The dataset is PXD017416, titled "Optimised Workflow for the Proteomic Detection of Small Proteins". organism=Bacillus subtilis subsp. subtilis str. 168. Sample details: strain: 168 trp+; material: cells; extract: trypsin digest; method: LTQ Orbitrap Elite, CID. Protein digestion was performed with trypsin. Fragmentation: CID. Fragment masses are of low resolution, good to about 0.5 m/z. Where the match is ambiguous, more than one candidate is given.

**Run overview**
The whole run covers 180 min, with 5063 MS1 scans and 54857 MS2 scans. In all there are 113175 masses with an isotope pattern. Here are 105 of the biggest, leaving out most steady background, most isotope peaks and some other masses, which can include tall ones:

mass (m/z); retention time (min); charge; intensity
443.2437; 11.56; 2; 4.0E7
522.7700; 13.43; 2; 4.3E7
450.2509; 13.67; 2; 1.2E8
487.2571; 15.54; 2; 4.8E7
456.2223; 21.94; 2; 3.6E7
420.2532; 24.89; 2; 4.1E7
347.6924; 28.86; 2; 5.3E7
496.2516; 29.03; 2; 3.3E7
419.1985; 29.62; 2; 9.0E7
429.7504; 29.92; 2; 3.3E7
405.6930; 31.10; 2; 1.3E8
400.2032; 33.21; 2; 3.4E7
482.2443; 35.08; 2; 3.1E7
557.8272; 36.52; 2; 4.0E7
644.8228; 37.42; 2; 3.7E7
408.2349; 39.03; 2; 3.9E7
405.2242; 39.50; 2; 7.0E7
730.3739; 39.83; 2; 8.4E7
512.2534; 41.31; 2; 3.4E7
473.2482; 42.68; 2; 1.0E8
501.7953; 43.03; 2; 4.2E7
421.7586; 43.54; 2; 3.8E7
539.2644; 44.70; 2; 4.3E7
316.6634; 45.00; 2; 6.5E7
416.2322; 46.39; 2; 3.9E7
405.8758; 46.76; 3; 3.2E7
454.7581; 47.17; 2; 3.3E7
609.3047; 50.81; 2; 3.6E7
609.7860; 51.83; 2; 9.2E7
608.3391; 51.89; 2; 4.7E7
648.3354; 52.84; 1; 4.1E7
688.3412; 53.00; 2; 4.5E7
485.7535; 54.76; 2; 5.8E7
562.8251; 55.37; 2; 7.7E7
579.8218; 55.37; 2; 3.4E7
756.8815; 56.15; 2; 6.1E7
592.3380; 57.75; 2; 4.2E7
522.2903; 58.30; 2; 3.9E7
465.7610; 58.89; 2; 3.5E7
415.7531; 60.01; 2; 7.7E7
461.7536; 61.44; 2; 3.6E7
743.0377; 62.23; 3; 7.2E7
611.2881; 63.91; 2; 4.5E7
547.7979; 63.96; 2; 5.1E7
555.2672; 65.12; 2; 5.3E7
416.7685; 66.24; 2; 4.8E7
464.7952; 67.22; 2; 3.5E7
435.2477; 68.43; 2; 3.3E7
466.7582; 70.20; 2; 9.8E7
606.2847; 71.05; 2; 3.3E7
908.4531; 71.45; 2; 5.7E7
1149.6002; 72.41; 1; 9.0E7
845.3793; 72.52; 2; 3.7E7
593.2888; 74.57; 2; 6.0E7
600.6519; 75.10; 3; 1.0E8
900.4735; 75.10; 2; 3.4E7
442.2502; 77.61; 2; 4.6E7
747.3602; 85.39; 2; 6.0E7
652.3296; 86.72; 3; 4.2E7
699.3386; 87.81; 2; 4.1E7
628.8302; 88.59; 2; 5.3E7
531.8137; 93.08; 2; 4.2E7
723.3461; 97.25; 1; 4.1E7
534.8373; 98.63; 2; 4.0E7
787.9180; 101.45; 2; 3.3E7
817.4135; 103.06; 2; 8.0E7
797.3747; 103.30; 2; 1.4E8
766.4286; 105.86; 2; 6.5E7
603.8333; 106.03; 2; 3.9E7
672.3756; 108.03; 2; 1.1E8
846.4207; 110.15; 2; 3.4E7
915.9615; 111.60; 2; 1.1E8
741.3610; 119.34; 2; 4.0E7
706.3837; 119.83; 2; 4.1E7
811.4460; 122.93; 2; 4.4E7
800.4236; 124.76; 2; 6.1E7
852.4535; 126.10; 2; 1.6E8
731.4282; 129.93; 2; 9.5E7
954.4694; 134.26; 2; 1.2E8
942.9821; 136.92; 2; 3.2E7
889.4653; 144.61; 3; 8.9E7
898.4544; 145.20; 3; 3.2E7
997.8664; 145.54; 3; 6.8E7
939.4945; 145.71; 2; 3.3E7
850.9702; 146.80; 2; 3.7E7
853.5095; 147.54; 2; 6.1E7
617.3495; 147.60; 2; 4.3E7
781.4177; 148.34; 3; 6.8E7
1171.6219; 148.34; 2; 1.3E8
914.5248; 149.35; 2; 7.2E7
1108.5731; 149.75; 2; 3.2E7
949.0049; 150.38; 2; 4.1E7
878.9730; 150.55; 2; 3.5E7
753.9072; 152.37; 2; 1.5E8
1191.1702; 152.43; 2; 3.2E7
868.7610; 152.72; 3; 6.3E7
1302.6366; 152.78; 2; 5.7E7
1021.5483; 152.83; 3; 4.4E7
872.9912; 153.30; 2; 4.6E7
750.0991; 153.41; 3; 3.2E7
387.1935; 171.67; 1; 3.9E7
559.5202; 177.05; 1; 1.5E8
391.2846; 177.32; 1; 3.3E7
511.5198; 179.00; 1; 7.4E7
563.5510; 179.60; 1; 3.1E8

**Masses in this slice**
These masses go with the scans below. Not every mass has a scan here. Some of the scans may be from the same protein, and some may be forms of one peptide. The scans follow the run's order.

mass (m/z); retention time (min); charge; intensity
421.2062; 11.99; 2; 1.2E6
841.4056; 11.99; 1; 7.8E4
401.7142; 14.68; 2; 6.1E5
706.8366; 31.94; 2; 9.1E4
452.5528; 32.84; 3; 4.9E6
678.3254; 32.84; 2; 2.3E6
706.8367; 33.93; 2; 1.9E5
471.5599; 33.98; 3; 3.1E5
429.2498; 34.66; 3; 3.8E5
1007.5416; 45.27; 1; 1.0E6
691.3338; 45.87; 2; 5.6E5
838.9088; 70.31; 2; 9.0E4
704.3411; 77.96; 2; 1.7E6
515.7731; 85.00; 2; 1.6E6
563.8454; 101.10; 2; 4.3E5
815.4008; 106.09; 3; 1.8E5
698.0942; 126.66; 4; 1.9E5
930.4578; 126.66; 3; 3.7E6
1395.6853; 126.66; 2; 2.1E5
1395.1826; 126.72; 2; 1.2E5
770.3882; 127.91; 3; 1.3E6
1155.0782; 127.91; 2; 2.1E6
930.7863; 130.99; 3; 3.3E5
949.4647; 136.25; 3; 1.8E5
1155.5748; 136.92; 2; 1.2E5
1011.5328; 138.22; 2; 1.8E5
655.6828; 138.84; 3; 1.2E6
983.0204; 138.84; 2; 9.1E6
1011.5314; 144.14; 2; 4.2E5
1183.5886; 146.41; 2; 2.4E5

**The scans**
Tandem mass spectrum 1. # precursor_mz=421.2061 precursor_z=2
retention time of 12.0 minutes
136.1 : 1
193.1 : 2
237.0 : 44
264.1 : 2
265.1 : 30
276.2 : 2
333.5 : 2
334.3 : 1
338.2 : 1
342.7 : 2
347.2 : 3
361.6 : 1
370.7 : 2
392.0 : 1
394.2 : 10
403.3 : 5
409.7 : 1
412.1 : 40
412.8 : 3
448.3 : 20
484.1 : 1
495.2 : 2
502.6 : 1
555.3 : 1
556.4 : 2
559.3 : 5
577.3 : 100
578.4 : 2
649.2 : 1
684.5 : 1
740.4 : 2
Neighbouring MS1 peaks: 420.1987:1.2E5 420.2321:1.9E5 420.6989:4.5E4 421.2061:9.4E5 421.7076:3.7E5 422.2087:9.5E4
Candidates:
- TYETATR - near certain, 99%
From: Protein AroA(G) (aroA, P39912)
Interpreted peaks: a2 at 237.0 | b2 at 265.1 | y2 at 276.2 | y3 at 347.2 | b3 at 394.2 | parent-H2O++ at 412.1 | y4 at 448.3 | b4 at 495.2 | y5-H2O at 559.3 | y5 at 577.3 | y5 M+1 at 578.4

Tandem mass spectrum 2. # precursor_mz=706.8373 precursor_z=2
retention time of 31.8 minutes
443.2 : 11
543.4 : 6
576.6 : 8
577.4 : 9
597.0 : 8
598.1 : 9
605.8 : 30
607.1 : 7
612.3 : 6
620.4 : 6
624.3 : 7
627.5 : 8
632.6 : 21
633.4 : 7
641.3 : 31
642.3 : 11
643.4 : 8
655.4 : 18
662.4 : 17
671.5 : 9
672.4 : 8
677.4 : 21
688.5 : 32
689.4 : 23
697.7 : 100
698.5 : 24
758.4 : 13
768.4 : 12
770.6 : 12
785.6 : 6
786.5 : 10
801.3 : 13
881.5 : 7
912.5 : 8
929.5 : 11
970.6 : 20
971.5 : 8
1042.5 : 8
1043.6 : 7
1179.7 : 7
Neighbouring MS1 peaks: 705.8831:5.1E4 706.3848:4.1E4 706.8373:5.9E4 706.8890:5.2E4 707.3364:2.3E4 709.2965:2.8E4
Candidates:
- AGLELQEEDH(cam)SK - toss-up, 55%
- AGLELQEED(cam)HSK - long shot, 15%
Positional isomers that this scan does not fully resolve.
From: Protein AroA(G) (aroA, P39912), if the peptide is right
Interpreted peaks, taking the likeliest candidate: y4 at 543.4 | y9-H2O++ at 577.4 | b6 at 612.3 | y5-NH3 at 655.4 | y11++ at 671.5 | parent-H2O++ at 697.7 | y6 at 801.3 | y7-NH3 at 912.5 | y7 at 929.5 | y8 at 1042.5 | y8 M+1 at 1043.6 | b10 at 1179.7

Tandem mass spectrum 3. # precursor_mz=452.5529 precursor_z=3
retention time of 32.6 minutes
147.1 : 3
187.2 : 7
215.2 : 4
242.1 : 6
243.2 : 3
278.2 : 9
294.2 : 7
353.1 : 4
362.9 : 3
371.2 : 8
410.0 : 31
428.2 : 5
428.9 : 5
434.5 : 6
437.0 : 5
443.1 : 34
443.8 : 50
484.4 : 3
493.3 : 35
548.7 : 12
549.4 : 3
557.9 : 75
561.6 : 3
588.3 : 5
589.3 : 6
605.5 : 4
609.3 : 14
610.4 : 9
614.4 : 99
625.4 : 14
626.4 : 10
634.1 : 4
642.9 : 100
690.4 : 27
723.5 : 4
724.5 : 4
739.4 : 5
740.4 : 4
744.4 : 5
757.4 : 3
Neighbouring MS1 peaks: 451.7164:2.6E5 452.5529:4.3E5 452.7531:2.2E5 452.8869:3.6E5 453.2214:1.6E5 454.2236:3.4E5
Candidates:
- AGLELQEEDHSK - near certain, 99%
From: Protein AroA(G) (aroA, P39912)
Interpreted peaks: y1 at 147.1 | b3 at 242.1 | y10+++ at 410.0 | y7++ at 437.0 | y8++ or b9++ at 493.3 | y9-H2O++ at 548.7 | y9++ at 557.9 | y10++ at 614.4 | y11++ at 642.9 | y6 at 744.4

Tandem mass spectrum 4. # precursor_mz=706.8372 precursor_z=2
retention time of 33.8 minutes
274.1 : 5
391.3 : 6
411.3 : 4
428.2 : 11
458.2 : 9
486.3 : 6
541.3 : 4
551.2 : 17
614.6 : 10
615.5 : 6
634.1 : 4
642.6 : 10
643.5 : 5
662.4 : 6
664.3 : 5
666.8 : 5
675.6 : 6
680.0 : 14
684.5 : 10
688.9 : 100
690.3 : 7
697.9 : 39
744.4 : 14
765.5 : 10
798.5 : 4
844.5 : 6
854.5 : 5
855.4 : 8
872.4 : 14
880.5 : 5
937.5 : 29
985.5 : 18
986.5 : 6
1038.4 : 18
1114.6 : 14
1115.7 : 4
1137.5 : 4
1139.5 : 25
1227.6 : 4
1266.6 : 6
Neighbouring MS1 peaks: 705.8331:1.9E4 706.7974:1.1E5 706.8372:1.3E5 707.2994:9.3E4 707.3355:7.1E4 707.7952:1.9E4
Candidates:
- (cam)-AGLELQEEDHSK - very likely, 85%
From: Protein AroA(G) (aroA, P39912)
Interpreted peaks: b4 at 428.2 | y4 at 486.3 | b5 at 541.3 | y10++ at 614.6 | parent-H2O++ at 697.9 | y6 at 744.4 | b7 at 798.5 | y7-H2O at 854.5 | y7-NH3 at 855.4 | y7 at 872.4 | y8 at 985.5 | y8 M+1 at 986.5 | y9 at 1114.6 | y9 M+1 at 1115.7 | y10 at 1227.6 | b11 at 1266.6

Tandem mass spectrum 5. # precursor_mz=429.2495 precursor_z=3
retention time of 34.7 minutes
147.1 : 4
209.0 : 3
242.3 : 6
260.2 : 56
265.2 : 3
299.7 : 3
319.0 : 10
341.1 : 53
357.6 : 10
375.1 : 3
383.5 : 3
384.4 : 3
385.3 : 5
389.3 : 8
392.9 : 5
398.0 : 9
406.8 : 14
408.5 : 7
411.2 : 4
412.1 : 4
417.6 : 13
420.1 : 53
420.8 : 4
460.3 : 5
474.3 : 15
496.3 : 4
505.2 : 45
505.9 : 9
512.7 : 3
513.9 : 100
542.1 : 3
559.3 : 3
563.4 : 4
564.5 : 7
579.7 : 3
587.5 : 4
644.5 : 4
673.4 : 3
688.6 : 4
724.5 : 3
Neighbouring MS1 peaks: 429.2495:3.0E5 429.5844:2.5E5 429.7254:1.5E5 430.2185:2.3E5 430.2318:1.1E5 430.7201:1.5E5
Candidates:
- KKPEDTIVDIK - near certain, 99%
From: Protein AroA(G) (aroA, P39912)
Interpreted peaks: y1 at 147.1 | y2 at 260.2 | b5++ at 299.7 | y3 at 375.1 | b7-H2O++ at 398.0 | b7++ at 406.8 | y4 at 474.3 | b9-H2O++ or b9-NH3++ at 505.2 | b9++ at 513.9 | y5 at 587.5 | y6 at 688.6

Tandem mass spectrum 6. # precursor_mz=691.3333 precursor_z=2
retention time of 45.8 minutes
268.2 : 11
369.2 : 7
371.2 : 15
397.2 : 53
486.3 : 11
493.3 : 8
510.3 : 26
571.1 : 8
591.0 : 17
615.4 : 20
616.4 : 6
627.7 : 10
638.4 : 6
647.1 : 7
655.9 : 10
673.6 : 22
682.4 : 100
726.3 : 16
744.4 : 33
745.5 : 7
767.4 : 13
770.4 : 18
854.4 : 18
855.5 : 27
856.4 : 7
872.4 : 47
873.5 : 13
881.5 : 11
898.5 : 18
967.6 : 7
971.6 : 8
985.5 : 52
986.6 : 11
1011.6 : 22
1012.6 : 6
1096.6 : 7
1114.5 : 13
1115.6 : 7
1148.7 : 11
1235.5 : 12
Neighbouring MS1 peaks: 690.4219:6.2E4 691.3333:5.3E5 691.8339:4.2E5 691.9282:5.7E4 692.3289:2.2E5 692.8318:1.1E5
Candidates: unknown

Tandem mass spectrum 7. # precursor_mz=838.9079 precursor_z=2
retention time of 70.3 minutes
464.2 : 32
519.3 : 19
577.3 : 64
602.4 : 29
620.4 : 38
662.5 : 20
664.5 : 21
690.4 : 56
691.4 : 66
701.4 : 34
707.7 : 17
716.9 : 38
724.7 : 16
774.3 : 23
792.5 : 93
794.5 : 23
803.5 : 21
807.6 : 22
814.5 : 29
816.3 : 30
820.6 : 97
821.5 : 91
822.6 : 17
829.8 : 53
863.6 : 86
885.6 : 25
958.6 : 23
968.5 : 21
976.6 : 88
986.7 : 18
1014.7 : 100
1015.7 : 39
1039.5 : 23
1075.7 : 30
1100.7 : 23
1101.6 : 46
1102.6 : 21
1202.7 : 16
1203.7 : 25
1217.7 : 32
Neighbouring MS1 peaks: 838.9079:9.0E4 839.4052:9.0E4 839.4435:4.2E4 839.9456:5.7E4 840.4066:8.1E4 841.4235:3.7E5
Candidates:
- IMSQGNDQIILC(cam)ER - very likely, 85%
From: Protein AroA(G) (aroA, P39912)
Interpreted peaks: y3 at 464.2 | y4 at 577.3 | y11-H2O++ at 664.5 | y5 at 690.4 | y12++ at 716.9 | y6 at 803.5 | parent-H2O++ at 829.8 | b10 at 1100.7 | y10 at 1217.7

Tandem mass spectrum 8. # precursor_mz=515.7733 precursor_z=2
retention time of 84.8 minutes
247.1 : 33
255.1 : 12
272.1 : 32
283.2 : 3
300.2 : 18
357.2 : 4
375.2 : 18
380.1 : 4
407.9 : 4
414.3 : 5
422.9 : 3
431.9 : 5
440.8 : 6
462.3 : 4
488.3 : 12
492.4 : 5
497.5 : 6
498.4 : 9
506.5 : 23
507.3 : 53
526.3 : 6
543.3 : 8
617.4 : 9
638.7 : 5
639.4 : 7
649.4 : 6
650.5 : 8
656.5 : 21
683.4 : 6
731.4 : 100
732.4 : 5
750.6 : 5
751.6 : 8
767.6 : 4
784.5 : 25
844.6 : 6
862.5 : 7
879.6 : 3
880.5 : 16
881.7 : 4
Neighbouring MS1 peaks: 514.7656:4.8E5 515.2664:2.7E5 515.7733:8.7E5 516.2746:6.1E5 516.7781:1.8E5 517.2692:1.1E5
Candidates:
- WLNELKPM - near certain, 99%
From: Protein AroA(G) (aroA, P39912)
Interpreted peaks: y2 at 247.1 | a2 at 272.1 | b2-NH3 at 283.2 | b2 at 300.2 | y3 at 375.2 | b3 at 414.3 | y7++ at 422.9 | y4 at 488.3 | b4-NH3 at 526.3 | b4 at 543.3 | y5 at 617.4 | b5-NH3 at 639.4 | b5 at 656.5 | y6 at 731.4 | y6 M+1 at 732.4 | b6-NH3 at 767.6 | b6 at 784.5 | y7 at 844.6

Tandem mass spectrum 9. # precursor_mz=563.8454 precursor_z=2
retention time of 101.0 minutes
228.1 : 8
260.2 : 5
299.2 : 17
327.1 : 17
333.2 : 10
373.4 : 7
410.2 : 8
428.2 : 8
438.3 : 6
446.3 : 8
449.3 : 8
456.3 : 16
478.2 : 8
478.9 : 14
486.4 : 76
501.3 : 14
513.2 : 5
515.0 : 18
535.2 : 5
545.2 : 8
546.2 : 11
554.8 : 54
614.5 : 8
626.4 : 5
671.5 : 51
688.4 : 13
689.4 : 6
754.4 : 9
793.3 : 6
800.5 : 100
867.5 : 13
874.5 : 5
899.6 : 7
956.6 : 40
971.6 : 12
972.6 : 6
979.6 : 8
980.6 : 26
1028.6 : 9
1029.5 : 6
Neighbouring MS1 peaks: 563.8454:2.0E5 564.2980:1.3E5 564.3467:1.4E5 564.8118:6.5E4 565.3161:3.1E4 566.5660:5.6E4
Candidates:
- GLGVEGLQILK - near certain, 99%
From: Protein AroA(G) (aroA, P39912)
Interpreted peaks: b3 at 228.1 | y2 at 260.2 | a4 at 299.2 | b4 at 327.1 | y3 at 373.4 | b5-H2O at 438.3 | b5 at 456.3 | y9++ at 478.9 | y4 at 501.3 | b6 at 513.2 | parent-H2O++ at 554.8 | y5 at 614.5 | b7 at 626.4 | y6 at 671.5 | b8 at 754.4 | y7 at 800.5 | b9 at 867.5 | y8 at 899.6 | y9 at 956.6 | b10 at 980.6

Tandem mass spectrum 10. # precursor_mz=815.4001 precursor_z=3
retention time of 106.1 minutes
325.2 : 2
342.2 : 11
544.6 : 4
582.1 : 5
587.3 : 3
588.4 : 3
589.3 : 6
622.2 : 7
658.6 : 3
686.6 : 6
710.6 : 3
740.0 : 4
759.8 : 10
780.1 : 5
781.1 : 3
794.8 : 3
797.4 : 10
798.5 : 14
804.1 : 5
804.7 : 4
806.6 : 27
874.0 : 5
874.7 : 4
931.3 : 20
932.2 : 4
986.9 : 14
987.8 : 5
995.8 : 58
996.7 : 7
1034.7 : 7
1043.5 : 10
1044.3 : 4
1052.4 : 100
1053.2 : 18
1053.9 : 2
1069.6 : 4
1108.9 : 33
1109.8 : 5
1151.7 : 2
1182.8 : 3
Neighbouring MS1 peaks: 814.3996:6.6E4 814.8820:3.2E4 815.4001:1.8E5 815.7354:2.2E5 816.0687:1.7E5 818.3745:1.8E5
Candidates:
- NNIIENNDGPFENSTIQHIFK - very likely, 90%
From: Protein AroA(G) (aroA, P39912)
Interpreted peaks: b3-NH3 at 325.2 | b3 at 342.2 | y13++ at 759.8 | b14++ at 780.1 | y15++ at 874.0 | y16++ at 931.3 | y17-H2O++ or y17-NH3++ at 986.9 | y17++ at 995.8 | y18-NH3++ or y18-H2O++ at 1043.5 | y18++ at 1052.4 | y9-H2O at 1069.6 | y19++ at 1108.9

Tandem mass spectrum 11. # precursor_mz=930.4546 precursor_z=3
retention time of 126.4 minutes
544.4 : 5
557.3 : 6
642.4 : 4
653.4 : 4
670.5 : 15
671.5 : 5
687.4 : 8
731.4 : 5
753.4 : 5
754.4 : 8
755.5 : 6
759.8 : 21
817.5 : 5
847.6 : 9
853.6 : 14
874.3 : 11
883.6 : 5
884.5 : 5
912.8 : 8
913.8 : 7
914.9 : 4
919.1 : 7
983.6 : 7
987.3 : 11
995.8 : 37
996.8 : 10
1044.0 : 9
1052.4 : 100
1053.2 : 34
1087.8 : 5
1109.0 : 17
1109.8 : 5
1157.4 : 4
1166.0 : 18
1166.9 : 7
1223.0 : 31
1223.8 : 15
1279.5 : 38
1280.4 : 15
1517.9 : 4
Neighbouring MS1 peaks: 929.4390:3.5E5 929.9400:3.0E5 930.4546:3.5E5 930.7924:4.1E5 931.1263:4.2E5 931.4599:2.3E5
Relative to scan 10, this peptide measures about 345.16 Da heavier. Shared peaks include scan 10's y13++, y15++, y17++, y18++ and y19++. Shifted by that mass: that scan's b3 to 687.4 (b6 here).
Candidates:
- TMLNNIIENNDGPFENSTIQHIFK - very likely, 90%
From: Protein AroA(G) (aroA, P39912)
Interpreted peaks: y4 at 544.4 | b5-NH3 at 557.3 | b6-NH3 at 670.5 | b6-NH3 M+1 at 671.5 | b6 at 687.4 | y13++ at 759.8 | y15++ at 874.3 | y17-NH3++ at 987.3 | y17++ at 995.8 | y18++ at 1052.4 | y9 at 1087.8 | y19++ at 1109.0 | b10 at 1157.4 | y20++ at 1166.0 | y21++ at 1223.0 | y22++ at 1279.5 | y13 at 1517.9

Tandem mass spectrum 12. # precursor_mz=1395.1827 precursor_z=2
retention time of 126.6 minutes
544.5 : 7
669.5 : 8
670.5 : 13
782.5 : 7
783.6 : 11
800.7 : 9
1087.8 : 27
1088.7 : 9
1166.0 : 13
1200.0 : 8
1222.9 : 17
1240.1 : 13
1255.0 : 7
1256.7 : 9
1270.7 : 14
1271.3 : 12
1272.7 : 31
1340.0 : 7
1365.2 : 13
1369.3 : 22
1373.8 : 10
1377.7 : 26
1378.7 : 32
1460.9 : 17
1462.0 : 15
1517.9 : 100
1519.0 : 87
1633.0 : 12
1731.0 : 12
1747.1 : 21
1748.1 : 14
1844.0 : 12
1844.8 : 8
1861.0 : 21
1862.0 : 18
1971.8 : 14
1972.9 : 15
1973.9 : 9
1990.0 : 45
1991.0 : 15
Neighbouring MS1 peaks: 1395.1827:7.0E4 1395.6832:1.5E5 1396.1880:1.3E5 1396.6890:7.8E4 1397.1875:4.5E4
The same neutral mass as scan 11, at another charge and at about the same time. Shared peaks include scan 11's y4, y9, y13, y20++ and y21++.
Candidates:
- TMLNNIIENNDGPFENSTIQHIFK - very likely, 90%
From: Protein AroA(G) (aroA, P39912)
Interpreted peaks: y4 at 544.5 | b6-H2O at 669.5 | b6-NH3 at 670.5 | b7-H2O at 782.5 | b7-NH3 at 783.6 | b7 at 800.7 | y9 at 1087.8 | y9 M+1 at 1088.7 | y20++ at 1166.0 | y21++ at 1222.9 | b11 at 1272.7 | y12 at 1460.9 | y12 M+1 at 1462.0 | y13 at 1517.9 | y13 M+1 at 1519.0 | y14 at 1633.0 | y15 at 1747.1 | y15 M+1 at 1748.1 | y16-NH3 at 1844.0 | y16-NH3 M+1 at 1844.8 | y16 at 1861.0 | y16 M+1 at 1862.0 | y17 at 1990.0 | y17 M+1 at 1991.0

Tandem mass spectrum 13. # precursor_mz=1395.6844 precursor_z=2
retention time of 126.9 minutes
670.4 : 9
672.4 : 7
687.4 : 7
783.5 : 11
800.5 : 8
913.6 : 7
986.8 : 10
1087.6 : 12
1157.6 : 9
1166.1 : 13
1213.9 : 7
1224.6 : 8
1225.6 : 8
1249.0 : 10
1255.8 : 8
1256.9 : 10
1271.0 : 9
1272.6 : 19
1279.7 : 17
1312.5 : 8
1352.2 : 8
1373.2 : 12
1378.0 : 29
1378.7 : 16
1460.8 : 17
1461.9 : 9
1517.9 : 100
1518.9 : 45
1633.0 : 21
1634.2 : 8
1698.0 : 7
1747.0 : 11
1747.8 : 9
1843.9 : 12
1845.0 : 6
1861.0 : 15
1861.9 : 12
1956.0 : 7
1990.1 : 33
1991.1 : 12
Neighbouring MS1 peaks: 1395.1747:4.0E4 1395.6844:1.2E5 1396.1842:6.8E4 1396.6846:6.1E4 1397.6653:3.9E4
Candidates:
- TMLNNIIENNDGPFENSTIQHIFK at M+1 - likely, 75%
- TMLNNIIENN(deam)DGPFENSTIQHIFK - long shot, 5%
The 1 Da shift has two readings: isotope or deamidation.
From: Protein AroA(G) (aroA, P39912)
Interpreted peaks, taking the likeliest candidate: b6-NH3 at 670.4 | y5 at 672.4 | b6 at 687.4 | b7-NH3 at 783.5 | b7 at 800.5 | y9 at 1087.6 | b10 at 1157.6 | b11-NH3 at 1255.8 | b11 at 1272.6 | y12 at 1460.8 | y12 M+1 at 1461.9 | y13 at 1517.9 | y13 M+1 at 1518.9 | y14 at 1633.0 | y14 M+1 at 1634.2 | y15 at 1747.0 | y15 M+1 at 1747.8 | y16-NH3 at 1843.9 | y16-NH3 M+1 at 1845.0 | y16 at 1861.0 | y16 M+1 at 1861.9 | y17 at 1990.1 | y17 M+1 at 1991.1

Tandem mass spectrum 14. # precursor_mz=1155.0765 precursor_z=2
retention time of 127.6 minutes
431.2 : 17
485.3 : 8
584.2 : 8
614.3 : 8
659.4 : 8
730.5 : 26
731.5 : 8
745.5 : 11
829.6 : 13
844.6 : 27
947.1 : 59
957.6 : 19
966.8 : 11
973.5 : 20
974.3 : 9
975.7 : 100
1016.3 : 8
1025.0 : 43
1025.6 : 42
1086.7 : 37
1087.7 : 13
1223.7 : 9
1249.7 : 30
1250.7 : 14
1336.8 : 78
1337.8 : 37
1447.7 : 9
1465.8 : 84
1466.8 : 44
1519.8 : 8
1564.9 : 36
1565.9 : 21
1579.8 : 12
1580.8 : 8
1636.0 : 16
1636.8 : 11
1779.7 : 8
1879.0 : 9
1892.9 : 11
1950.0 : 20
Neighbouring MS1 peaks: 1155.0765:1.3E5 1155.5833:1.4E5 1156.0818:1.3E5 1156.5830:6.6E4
Candidates:
- FIVGPC(cam)AVESYEQVAEVAAAAK - near certain, 99%
From: Protein AroA(G) (aroA, P39912)
Interpreted peaks: y5 at 431.2 | y7 at 659.4 | y8 at 730.5 | y8 M+1 at 731.5 | b7 at 745.5 | y9 at 829.6 | b8 at 844.6 | y18++ at 947.1 | y10 at 957.6 | y19-H2O++ at 966.8 | b9 at 973.5 | y19++ at 975.7 | y20-H2O++ at 1016.3 | y20++ at 1025.0 | y11 at 1086.7 | y11 M+1 at 1087.7 | b11 at 1223.7 | y12 at 1249.7 | y12 M+1 at 1250.7 | y13 at 1336.8 | y13 M+1 at 1337.8 | y14-H2O at 1447.7 | y14 at 1465.8 | y14 M+1 at 1466.8 | y15 at 1564.9 | y15 M+1 at 1565.9 | b14 at 1579.8 | b14 M+1 at 1580.8 | y16 at 1636.0 | y16 M+1 at 1636.8 | b16 at 1779.7 | b17 at 1879.0 | y18 at 1892.9 | y19 or b18 at 1950.0

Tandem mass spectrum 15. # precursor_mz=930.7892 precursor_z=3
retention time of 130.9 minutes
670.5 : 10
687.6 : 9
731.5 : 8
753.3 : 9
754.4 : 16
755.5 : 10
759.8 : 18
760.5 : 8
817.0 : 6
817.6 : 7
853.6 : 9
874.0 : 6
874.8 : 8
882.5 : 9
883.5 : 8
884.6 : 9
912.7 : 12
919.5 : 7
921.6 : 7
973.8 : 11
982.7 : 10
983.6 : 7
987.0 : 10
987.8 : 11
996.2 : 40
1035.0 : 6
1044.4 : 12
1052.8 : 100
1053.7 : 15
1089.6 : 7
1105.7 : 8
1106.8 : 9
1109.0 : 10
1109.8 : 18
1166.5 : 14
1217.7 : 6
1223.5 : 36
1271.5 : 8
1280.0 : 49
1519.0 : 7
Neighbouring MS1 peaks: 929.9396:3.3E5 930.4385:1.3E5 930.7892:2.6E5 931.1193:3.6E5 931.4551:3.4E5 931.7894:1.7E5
Against scan 11, the neutral mass is about 1.00 Da heavier. The peaks in common include scan 11's y13++, y15++, y17++, y18++, y19++, y20++, y21++ and y22++.
Candidates:
- TMLNNIIENNDGPFEN(deam)STIQHIFK - toss-up, 55%
- TMLNNIIEN(deam)NDGPFENSTIQHIFK - long shot, 25%
- TMLNNIIENNDGPFENSTIQ(deam)HIFK - long shot, 10%
- TMLNNIIENN(deam)DGPFENSTIQHIFK - long shot, 5%
Positional isomers that this scan does not fully resolve.
From: Protein AroA(G) (aroA, P39912)
Interpreted peaks, taking the likeliest candidate: b6 at 687.6 | y12++ at 731.5 | y13++ at 759.8 | y14++ at 817.6 | y22+++ at 853.6 | y15++ at 874.8 | y8 at 973.8 | y17-H2O++ at 987.0 | y17++ at 996.2 | y18++ at 1052.8 | y19++ at 1109.0 | y20++ at 1166.5 | y10 at 1217.7 | y21++ at 1223.5 | y22++ at 1280.0 | y13 at 1519.0

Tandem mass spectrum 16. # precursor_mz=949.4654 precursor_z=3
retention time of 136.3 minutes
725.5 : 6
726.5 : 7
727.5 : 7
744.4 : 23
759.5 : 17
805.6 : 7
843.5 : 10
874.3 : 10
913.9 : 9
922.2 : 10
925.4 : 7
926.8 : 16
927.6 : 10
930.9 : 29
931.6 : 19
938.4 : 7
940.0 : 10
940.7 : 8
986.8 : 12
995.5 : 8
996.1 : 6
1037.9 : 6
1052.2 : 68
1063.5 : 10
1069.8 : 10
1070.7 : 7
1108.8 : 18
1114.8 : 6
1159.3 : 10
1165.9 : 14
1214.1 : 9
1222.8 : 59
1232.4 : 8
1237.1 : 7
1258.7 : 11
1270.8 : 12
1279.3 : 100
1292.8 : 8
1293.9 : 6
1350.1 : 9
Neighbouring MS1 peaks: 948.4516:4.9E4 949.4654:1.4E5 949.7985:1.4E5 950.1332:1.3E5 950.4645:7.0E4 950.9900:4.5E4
Candidates:
- (cam)-TMLNNIIENNDGPFENSTIQHIFK - long shot, 35%
From: Protein AroA(G) (aroA, P39912), if the peptide is right
Interpreted peaks: b6-H2O at 726.5 | b6-NH3 at 727.5 | b6 at 744.4 | y13++ at 759.5 | y15++ at 874.3 | y16-H2O++ at 922.2 | y16++ at 930.9 | y17++ at 995.5 | y18++ at 1052.2 | y19++ at 1108.8 | y20++ at 1165.9 | y21++ at 1222.8 | y22++ at 1279.3

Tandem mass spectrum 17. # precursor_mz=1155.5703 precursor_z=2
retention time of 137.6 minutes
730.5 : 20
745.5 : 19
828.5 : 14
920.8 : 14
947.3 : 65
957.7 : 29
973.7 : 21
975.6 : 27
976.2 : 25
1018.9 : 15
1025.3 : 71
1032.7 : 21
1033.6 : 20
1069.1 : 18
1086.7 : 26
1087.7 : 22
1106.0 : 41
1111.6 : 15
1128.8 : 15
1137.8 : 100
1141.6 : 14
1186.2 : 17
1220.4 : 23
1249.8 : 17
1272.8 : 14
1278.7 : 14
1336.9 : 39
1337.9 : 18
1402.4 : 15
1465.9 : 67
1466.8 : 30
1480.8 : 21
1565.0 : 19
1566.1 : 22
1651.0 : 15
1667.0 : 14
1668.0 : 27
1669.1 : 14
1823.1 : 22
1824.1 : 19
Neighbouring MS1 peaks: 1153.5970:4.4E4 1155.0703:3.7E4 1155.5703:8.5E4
Candidates:
- FIVGPC(cam)AVESYEQVAEVAAAAK at M+1 - likely, 70%
From: Protein AroA(G) (aroA, P39912), if the peptide is right
Interpreted peaks: y8 at 730.5 | b7 at 745.5 | y18++ at 947.3 | y10 at 957.7 | b9 at 973.7 | y19++ at 975.6 | y20++ at 1025.3 | a10 at 1032.7 | y11 at 1086.7 | y11 M+1 at 1087.7 | y12 at 1249.8 | y13 at 1336.9 | y13 M+1 at 1337.9 | y14 at 1465.9 | y14 M+1 at 1466.8 | b13 at 1480.8 | y15 at 1565.0 | y15 M+1 at 1566.1 | b15 at 1651.0

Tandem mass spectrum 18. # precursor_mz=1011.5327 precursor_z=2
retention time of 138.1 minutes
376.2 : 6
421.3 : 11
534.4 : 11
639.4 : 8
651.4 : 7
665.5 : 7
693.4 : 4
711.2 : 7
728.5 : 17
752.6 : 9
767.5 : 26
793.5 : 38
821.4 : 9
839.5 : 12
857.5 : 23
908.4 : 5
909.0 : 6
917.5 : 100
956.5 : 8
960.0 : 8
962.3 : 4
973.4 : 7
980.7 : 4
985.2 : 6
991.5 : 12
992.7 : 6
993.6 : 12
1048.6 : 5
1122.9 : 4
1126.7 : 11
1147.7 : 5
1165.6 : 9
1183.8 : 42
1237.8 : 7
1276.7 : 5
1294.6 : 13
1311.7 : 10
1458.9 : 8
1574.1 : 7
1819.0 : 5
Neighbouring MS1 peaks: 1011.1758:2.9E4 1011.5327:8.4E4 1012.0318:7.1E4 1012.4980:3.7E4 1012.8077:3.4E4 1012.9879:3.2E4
Candidates: unidentified

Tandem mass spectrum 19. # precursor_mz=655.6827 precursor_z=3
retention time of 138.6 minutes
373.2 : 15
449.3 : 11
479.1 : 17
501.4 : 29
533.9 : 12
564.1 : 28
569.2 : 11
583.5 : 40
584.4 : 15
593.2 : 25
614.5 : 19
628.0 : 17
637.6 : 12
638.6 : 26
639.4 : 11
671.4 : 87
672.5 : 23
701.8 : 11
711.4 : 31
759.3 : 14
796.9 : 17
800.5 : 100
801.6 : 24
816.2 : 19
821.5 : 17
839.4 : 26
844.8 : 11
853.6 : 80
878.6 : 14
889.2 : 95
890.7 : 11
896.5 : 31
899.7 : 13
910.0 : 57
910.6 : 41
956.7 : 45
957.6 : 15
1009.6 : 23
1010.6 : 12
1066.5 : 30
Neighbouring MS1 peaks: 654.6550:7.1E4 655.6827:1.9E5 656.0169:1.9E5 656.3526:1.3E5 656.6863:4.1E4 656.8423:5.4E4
Against scan 9, the neutral mass is about 838.35 Da heavier. The peaks in common include that scan's y3, y4, y5, y6, y7, y8, y9 and y9++. Shifted by that mass: scan 9's b3 to 1066.5 (b10 here).
Candidates:
- TSPYDFQGLGVEGLQILK - near certain, 99%
From: Protein AroA(G) (aroA, P39912)
Interpreted peaks: y3 at 373.2 | b4 at 449.3 | y9++ at 479.1 | y4 at 501.4 | b10++ at 533.9 | y11++ or b5 at 564.1 | b11++ at 583.5 | y5 at 614.5 | y12++ at 628.0 | y6 at 671.4 | y6 M+1 at 672.5 | y13++ at 701.8 | b6 at 711.4 | y14++ at 759.3 | b15++ at 796.9 | y7 at 800.5 | y7 M+1 at 801.6 | b7 at 839.4 | b16++ at 853.6 | y16++ at 889.2 | b8 at 896.5 | y8 at 899.7 | b17++ at 910.0 | y9 at 956.7 | y9 M+1 at 957.6 | b9 at 1009.6 | b9 M+1 at 1010.6 | b10 at 1066.5

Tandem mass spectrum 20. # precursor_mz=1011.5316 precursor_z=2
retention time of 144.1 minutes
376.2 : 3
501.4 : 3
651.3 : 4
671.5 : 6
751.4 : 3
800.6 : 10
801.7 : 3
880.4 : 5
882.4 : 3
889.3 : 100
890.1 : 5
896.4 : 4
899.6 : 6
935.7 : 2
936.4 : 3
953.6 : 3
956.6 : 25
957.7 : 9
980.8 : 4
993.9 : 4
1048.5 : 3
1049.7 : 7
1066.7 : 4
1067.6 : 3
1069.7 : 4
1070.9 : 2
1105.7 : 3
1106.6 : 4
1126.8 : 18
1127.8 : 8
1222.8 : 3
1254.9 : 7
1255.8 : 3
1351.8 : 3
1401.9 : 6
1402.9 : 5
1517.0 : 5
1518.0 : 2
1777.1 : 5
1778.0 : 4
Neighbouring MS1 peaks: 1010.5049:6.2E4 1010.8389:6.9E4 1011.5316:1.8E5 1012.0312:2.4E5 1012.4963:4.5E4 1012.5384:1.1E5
Relative to scan 19, this peptide measures about 57.02 Da heavier. Shared peaks include that scan's y4, y6, y7, y8, y9 and y16++. Moved by the same mass: scan 19's b7 to 896.4, b8 to 953.6, b9 to 1066.7.
Candidates:
- (cam)-TSPYDFQGLGVEGLQILK - likely, 65%
From: Protein AroA(G) (aroA, P39912), if the peptide is right
Interpreted peaks: y4 at 501.4 | y6 at 671.5 | y7 at 800.6 | y7 M+1 at 801.7 | y16++ at 889.3 | b7 at 896.4 | y8 at 899.6 | b8-NH3 at 936.4 | b8 at 953.6 | y9 at 956.6 | y9 M+1 at 957.7 | b9-H2O at 1048.5 | b9 at 1066.7 | b9 M+1 at 1067.6 | y10 at 1069.7 | y10 M+1 at 1070.9 | b10-NH3 at 1106.6 | y11 at 1126.8 | y11 M+1 at 1127.8 | b11 at 1222.8 | y12 at 1254.9 | y12 M+1 at 1255.8 | b12 at 1351.8 | y13 at 1401.9 | y13 M+1 at 1402.9 | y14 at 1517.0 | y14 M+1 at 1518.0 | y16 at 1777.1 | y16 M+1 at 1778.0

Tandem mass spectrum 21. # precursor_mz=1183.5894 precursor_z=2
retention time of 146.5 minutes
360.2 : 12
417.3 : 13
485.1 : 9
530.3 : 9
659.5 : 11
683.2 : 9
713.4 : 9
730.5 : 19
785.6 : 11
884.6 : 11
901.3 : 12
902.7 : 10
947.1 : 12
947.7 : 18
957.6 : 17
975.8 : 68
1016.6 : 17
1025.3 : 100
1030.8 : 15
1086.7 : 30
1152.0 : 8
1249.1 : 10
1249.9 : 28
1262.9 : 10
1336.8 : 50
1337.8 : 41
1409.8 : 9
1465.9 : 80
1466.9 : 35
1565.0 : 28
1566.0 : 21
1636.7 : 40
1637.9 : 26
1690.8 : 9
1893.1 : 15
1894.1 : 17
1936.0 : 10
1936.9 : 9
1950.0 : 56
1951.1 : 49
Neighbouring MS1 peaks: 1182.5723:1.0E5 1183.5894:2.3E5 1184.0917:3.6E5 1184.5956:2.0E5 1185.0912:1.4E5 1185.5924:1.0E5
Relative to scan 14, the neutral mass is about 57.03 Da heavier. Shared peaks include that scan's y12, y13, y14, y15, y18, y18++, y19++ and y20++. Moved by the same mass: scan 14's b8 to 901.3, b9 to 1030.8, b14 to 1636.7, b17 to 1936.0.
Candidates:
- (cam)-FIVGPC(cam)AVESYEQVAEVAAAAK - toss-up, 60%
From: Protein AroA(G) (aroA, P39912), if the peptide is right
Interpreted peaks: y4 at 360.2 | b3 at 417.3 | y6 at 530.3 | y7 at 659.5 | b6-H2O at 713.4 | y8 at 730.5 | b8 at 901.3 | y18++ at 947.1 | y10 at 957.6 | y19++ at 975.8 | y20++ at 1025.3 | b9 at 1030.8 | y11 at 1086.7 | y12 at 1249.9 | b11-H2O at 1262.9 | y13 at 1336.8 | y13 M+1 at 1337.8 | b12 at 1409.8 | y14 at 1465.9 | y14 M+1 at 1466.9 | y15 at 1565.0 | y15 M+1 at 1566.0 | b14 at 1636.7 | b14 M+1 at 1637.9 | b15-NH3 at 1690.8 | y18 at 1893.1 | y18 M+1 at 1894.1 | b17 at 1936.0 | b17 M+1 at 1936.9 | y19 at 1950.0 | y19 M+1 at 1951.1

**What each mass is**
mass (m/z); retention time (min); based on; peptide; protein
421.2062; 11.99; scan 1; TYETATR; aroA
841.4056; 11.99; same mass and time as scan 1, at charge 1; TYETATR; aroA
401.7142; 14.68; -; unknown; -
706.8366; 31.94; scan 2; AGLELQEEDH(cam)SK (uncertain); aroA, if the peptide is right
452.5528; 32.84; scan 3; AGLELQEEDHSK; aroA
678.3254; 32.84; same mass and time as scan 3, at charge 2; AGLELQEEDHSK; aroA
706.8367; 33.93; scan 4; (cam)-AGLELQEEDHSK; aroA
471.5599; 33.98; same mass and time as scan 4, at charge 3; (cam)-AGLELQEEDHSK; aroA
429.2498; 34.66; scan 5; KKPEDTIVDIK; aroA
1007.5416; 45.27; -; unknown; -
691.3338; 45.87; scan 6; unknown; -
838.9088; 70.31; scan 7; IMSQGNDQIILC(cam)ER; aroA
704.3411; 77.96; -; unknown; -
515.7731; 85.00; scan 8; WLNELKPM; aroA
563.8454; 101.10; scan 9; GLGVEGLQILK; aroA
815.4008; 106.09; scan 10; NNIIENNDGPFENSTIQHIFK; aroA
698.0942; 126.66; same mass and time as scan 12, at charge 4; TMLNNIIENNDGPFENSTIQHIFK; aroA
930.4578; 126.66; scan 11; TMLNNIIENNDGPFENSTIQHIFK; aroA
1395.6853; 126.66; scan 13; TMLNNIIENNDGPFENSTIQHIFK at M+1 (uncertain); aroA
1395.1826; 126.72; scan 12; TMLNNIIENNDGPFENSTIQHIFK; aroA
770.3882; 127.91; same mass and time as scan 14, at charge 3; FIVGPC(cam)AVESYEQVAEVAAAAK; aroA
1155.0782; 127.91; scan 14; FIVGPC(cam)AVESYEQVAEVAAAAK; aroA
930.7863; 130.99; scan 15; TMLNNIIENNDGPFEN(deam)STIQHIFK (site uncertain); aroA
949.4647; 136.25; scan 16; (cam)-TMLNNIIENNDGPFENSTIQHIFK (only a guess); aroA, if the peptide is right
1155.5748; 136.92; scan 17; FIVGPC(cam)AVESYEQVAEVAAAAK at M+1 (uncertain); aroA, if the peptide is right
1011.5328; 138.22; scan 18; unknown; -
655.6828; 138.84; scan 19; TSPYDFQGLGVEGLQILK; aroA
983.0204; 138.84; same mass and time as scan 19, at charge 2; TSPYDFQGLGVEGLQILK; aroA
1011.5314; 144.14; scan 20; (cam)-TSPYDFQGLGVEGLQILK (uncertain); aroA, if the peptide is right
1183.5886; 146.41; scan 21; (cam)-FIVGPC(cam)AVESYEQVAEVAAAAK (uncertain); aroA, if the peptide is right

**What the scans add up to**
- Scans 1, 3, 4, 5, 7, 8, 9, 10, 11, 12, 13, 14, 15 and 19: 10 peptides of Protein AroA(G) (aroA, P39912). These scans cover residues 53-76, 81-92, 100-110, 121-142, 158-175, 248-261, 265-271 and 346-353 of its 358 residues. Scans 2, 16, 17, 20 and 21 may belong here too.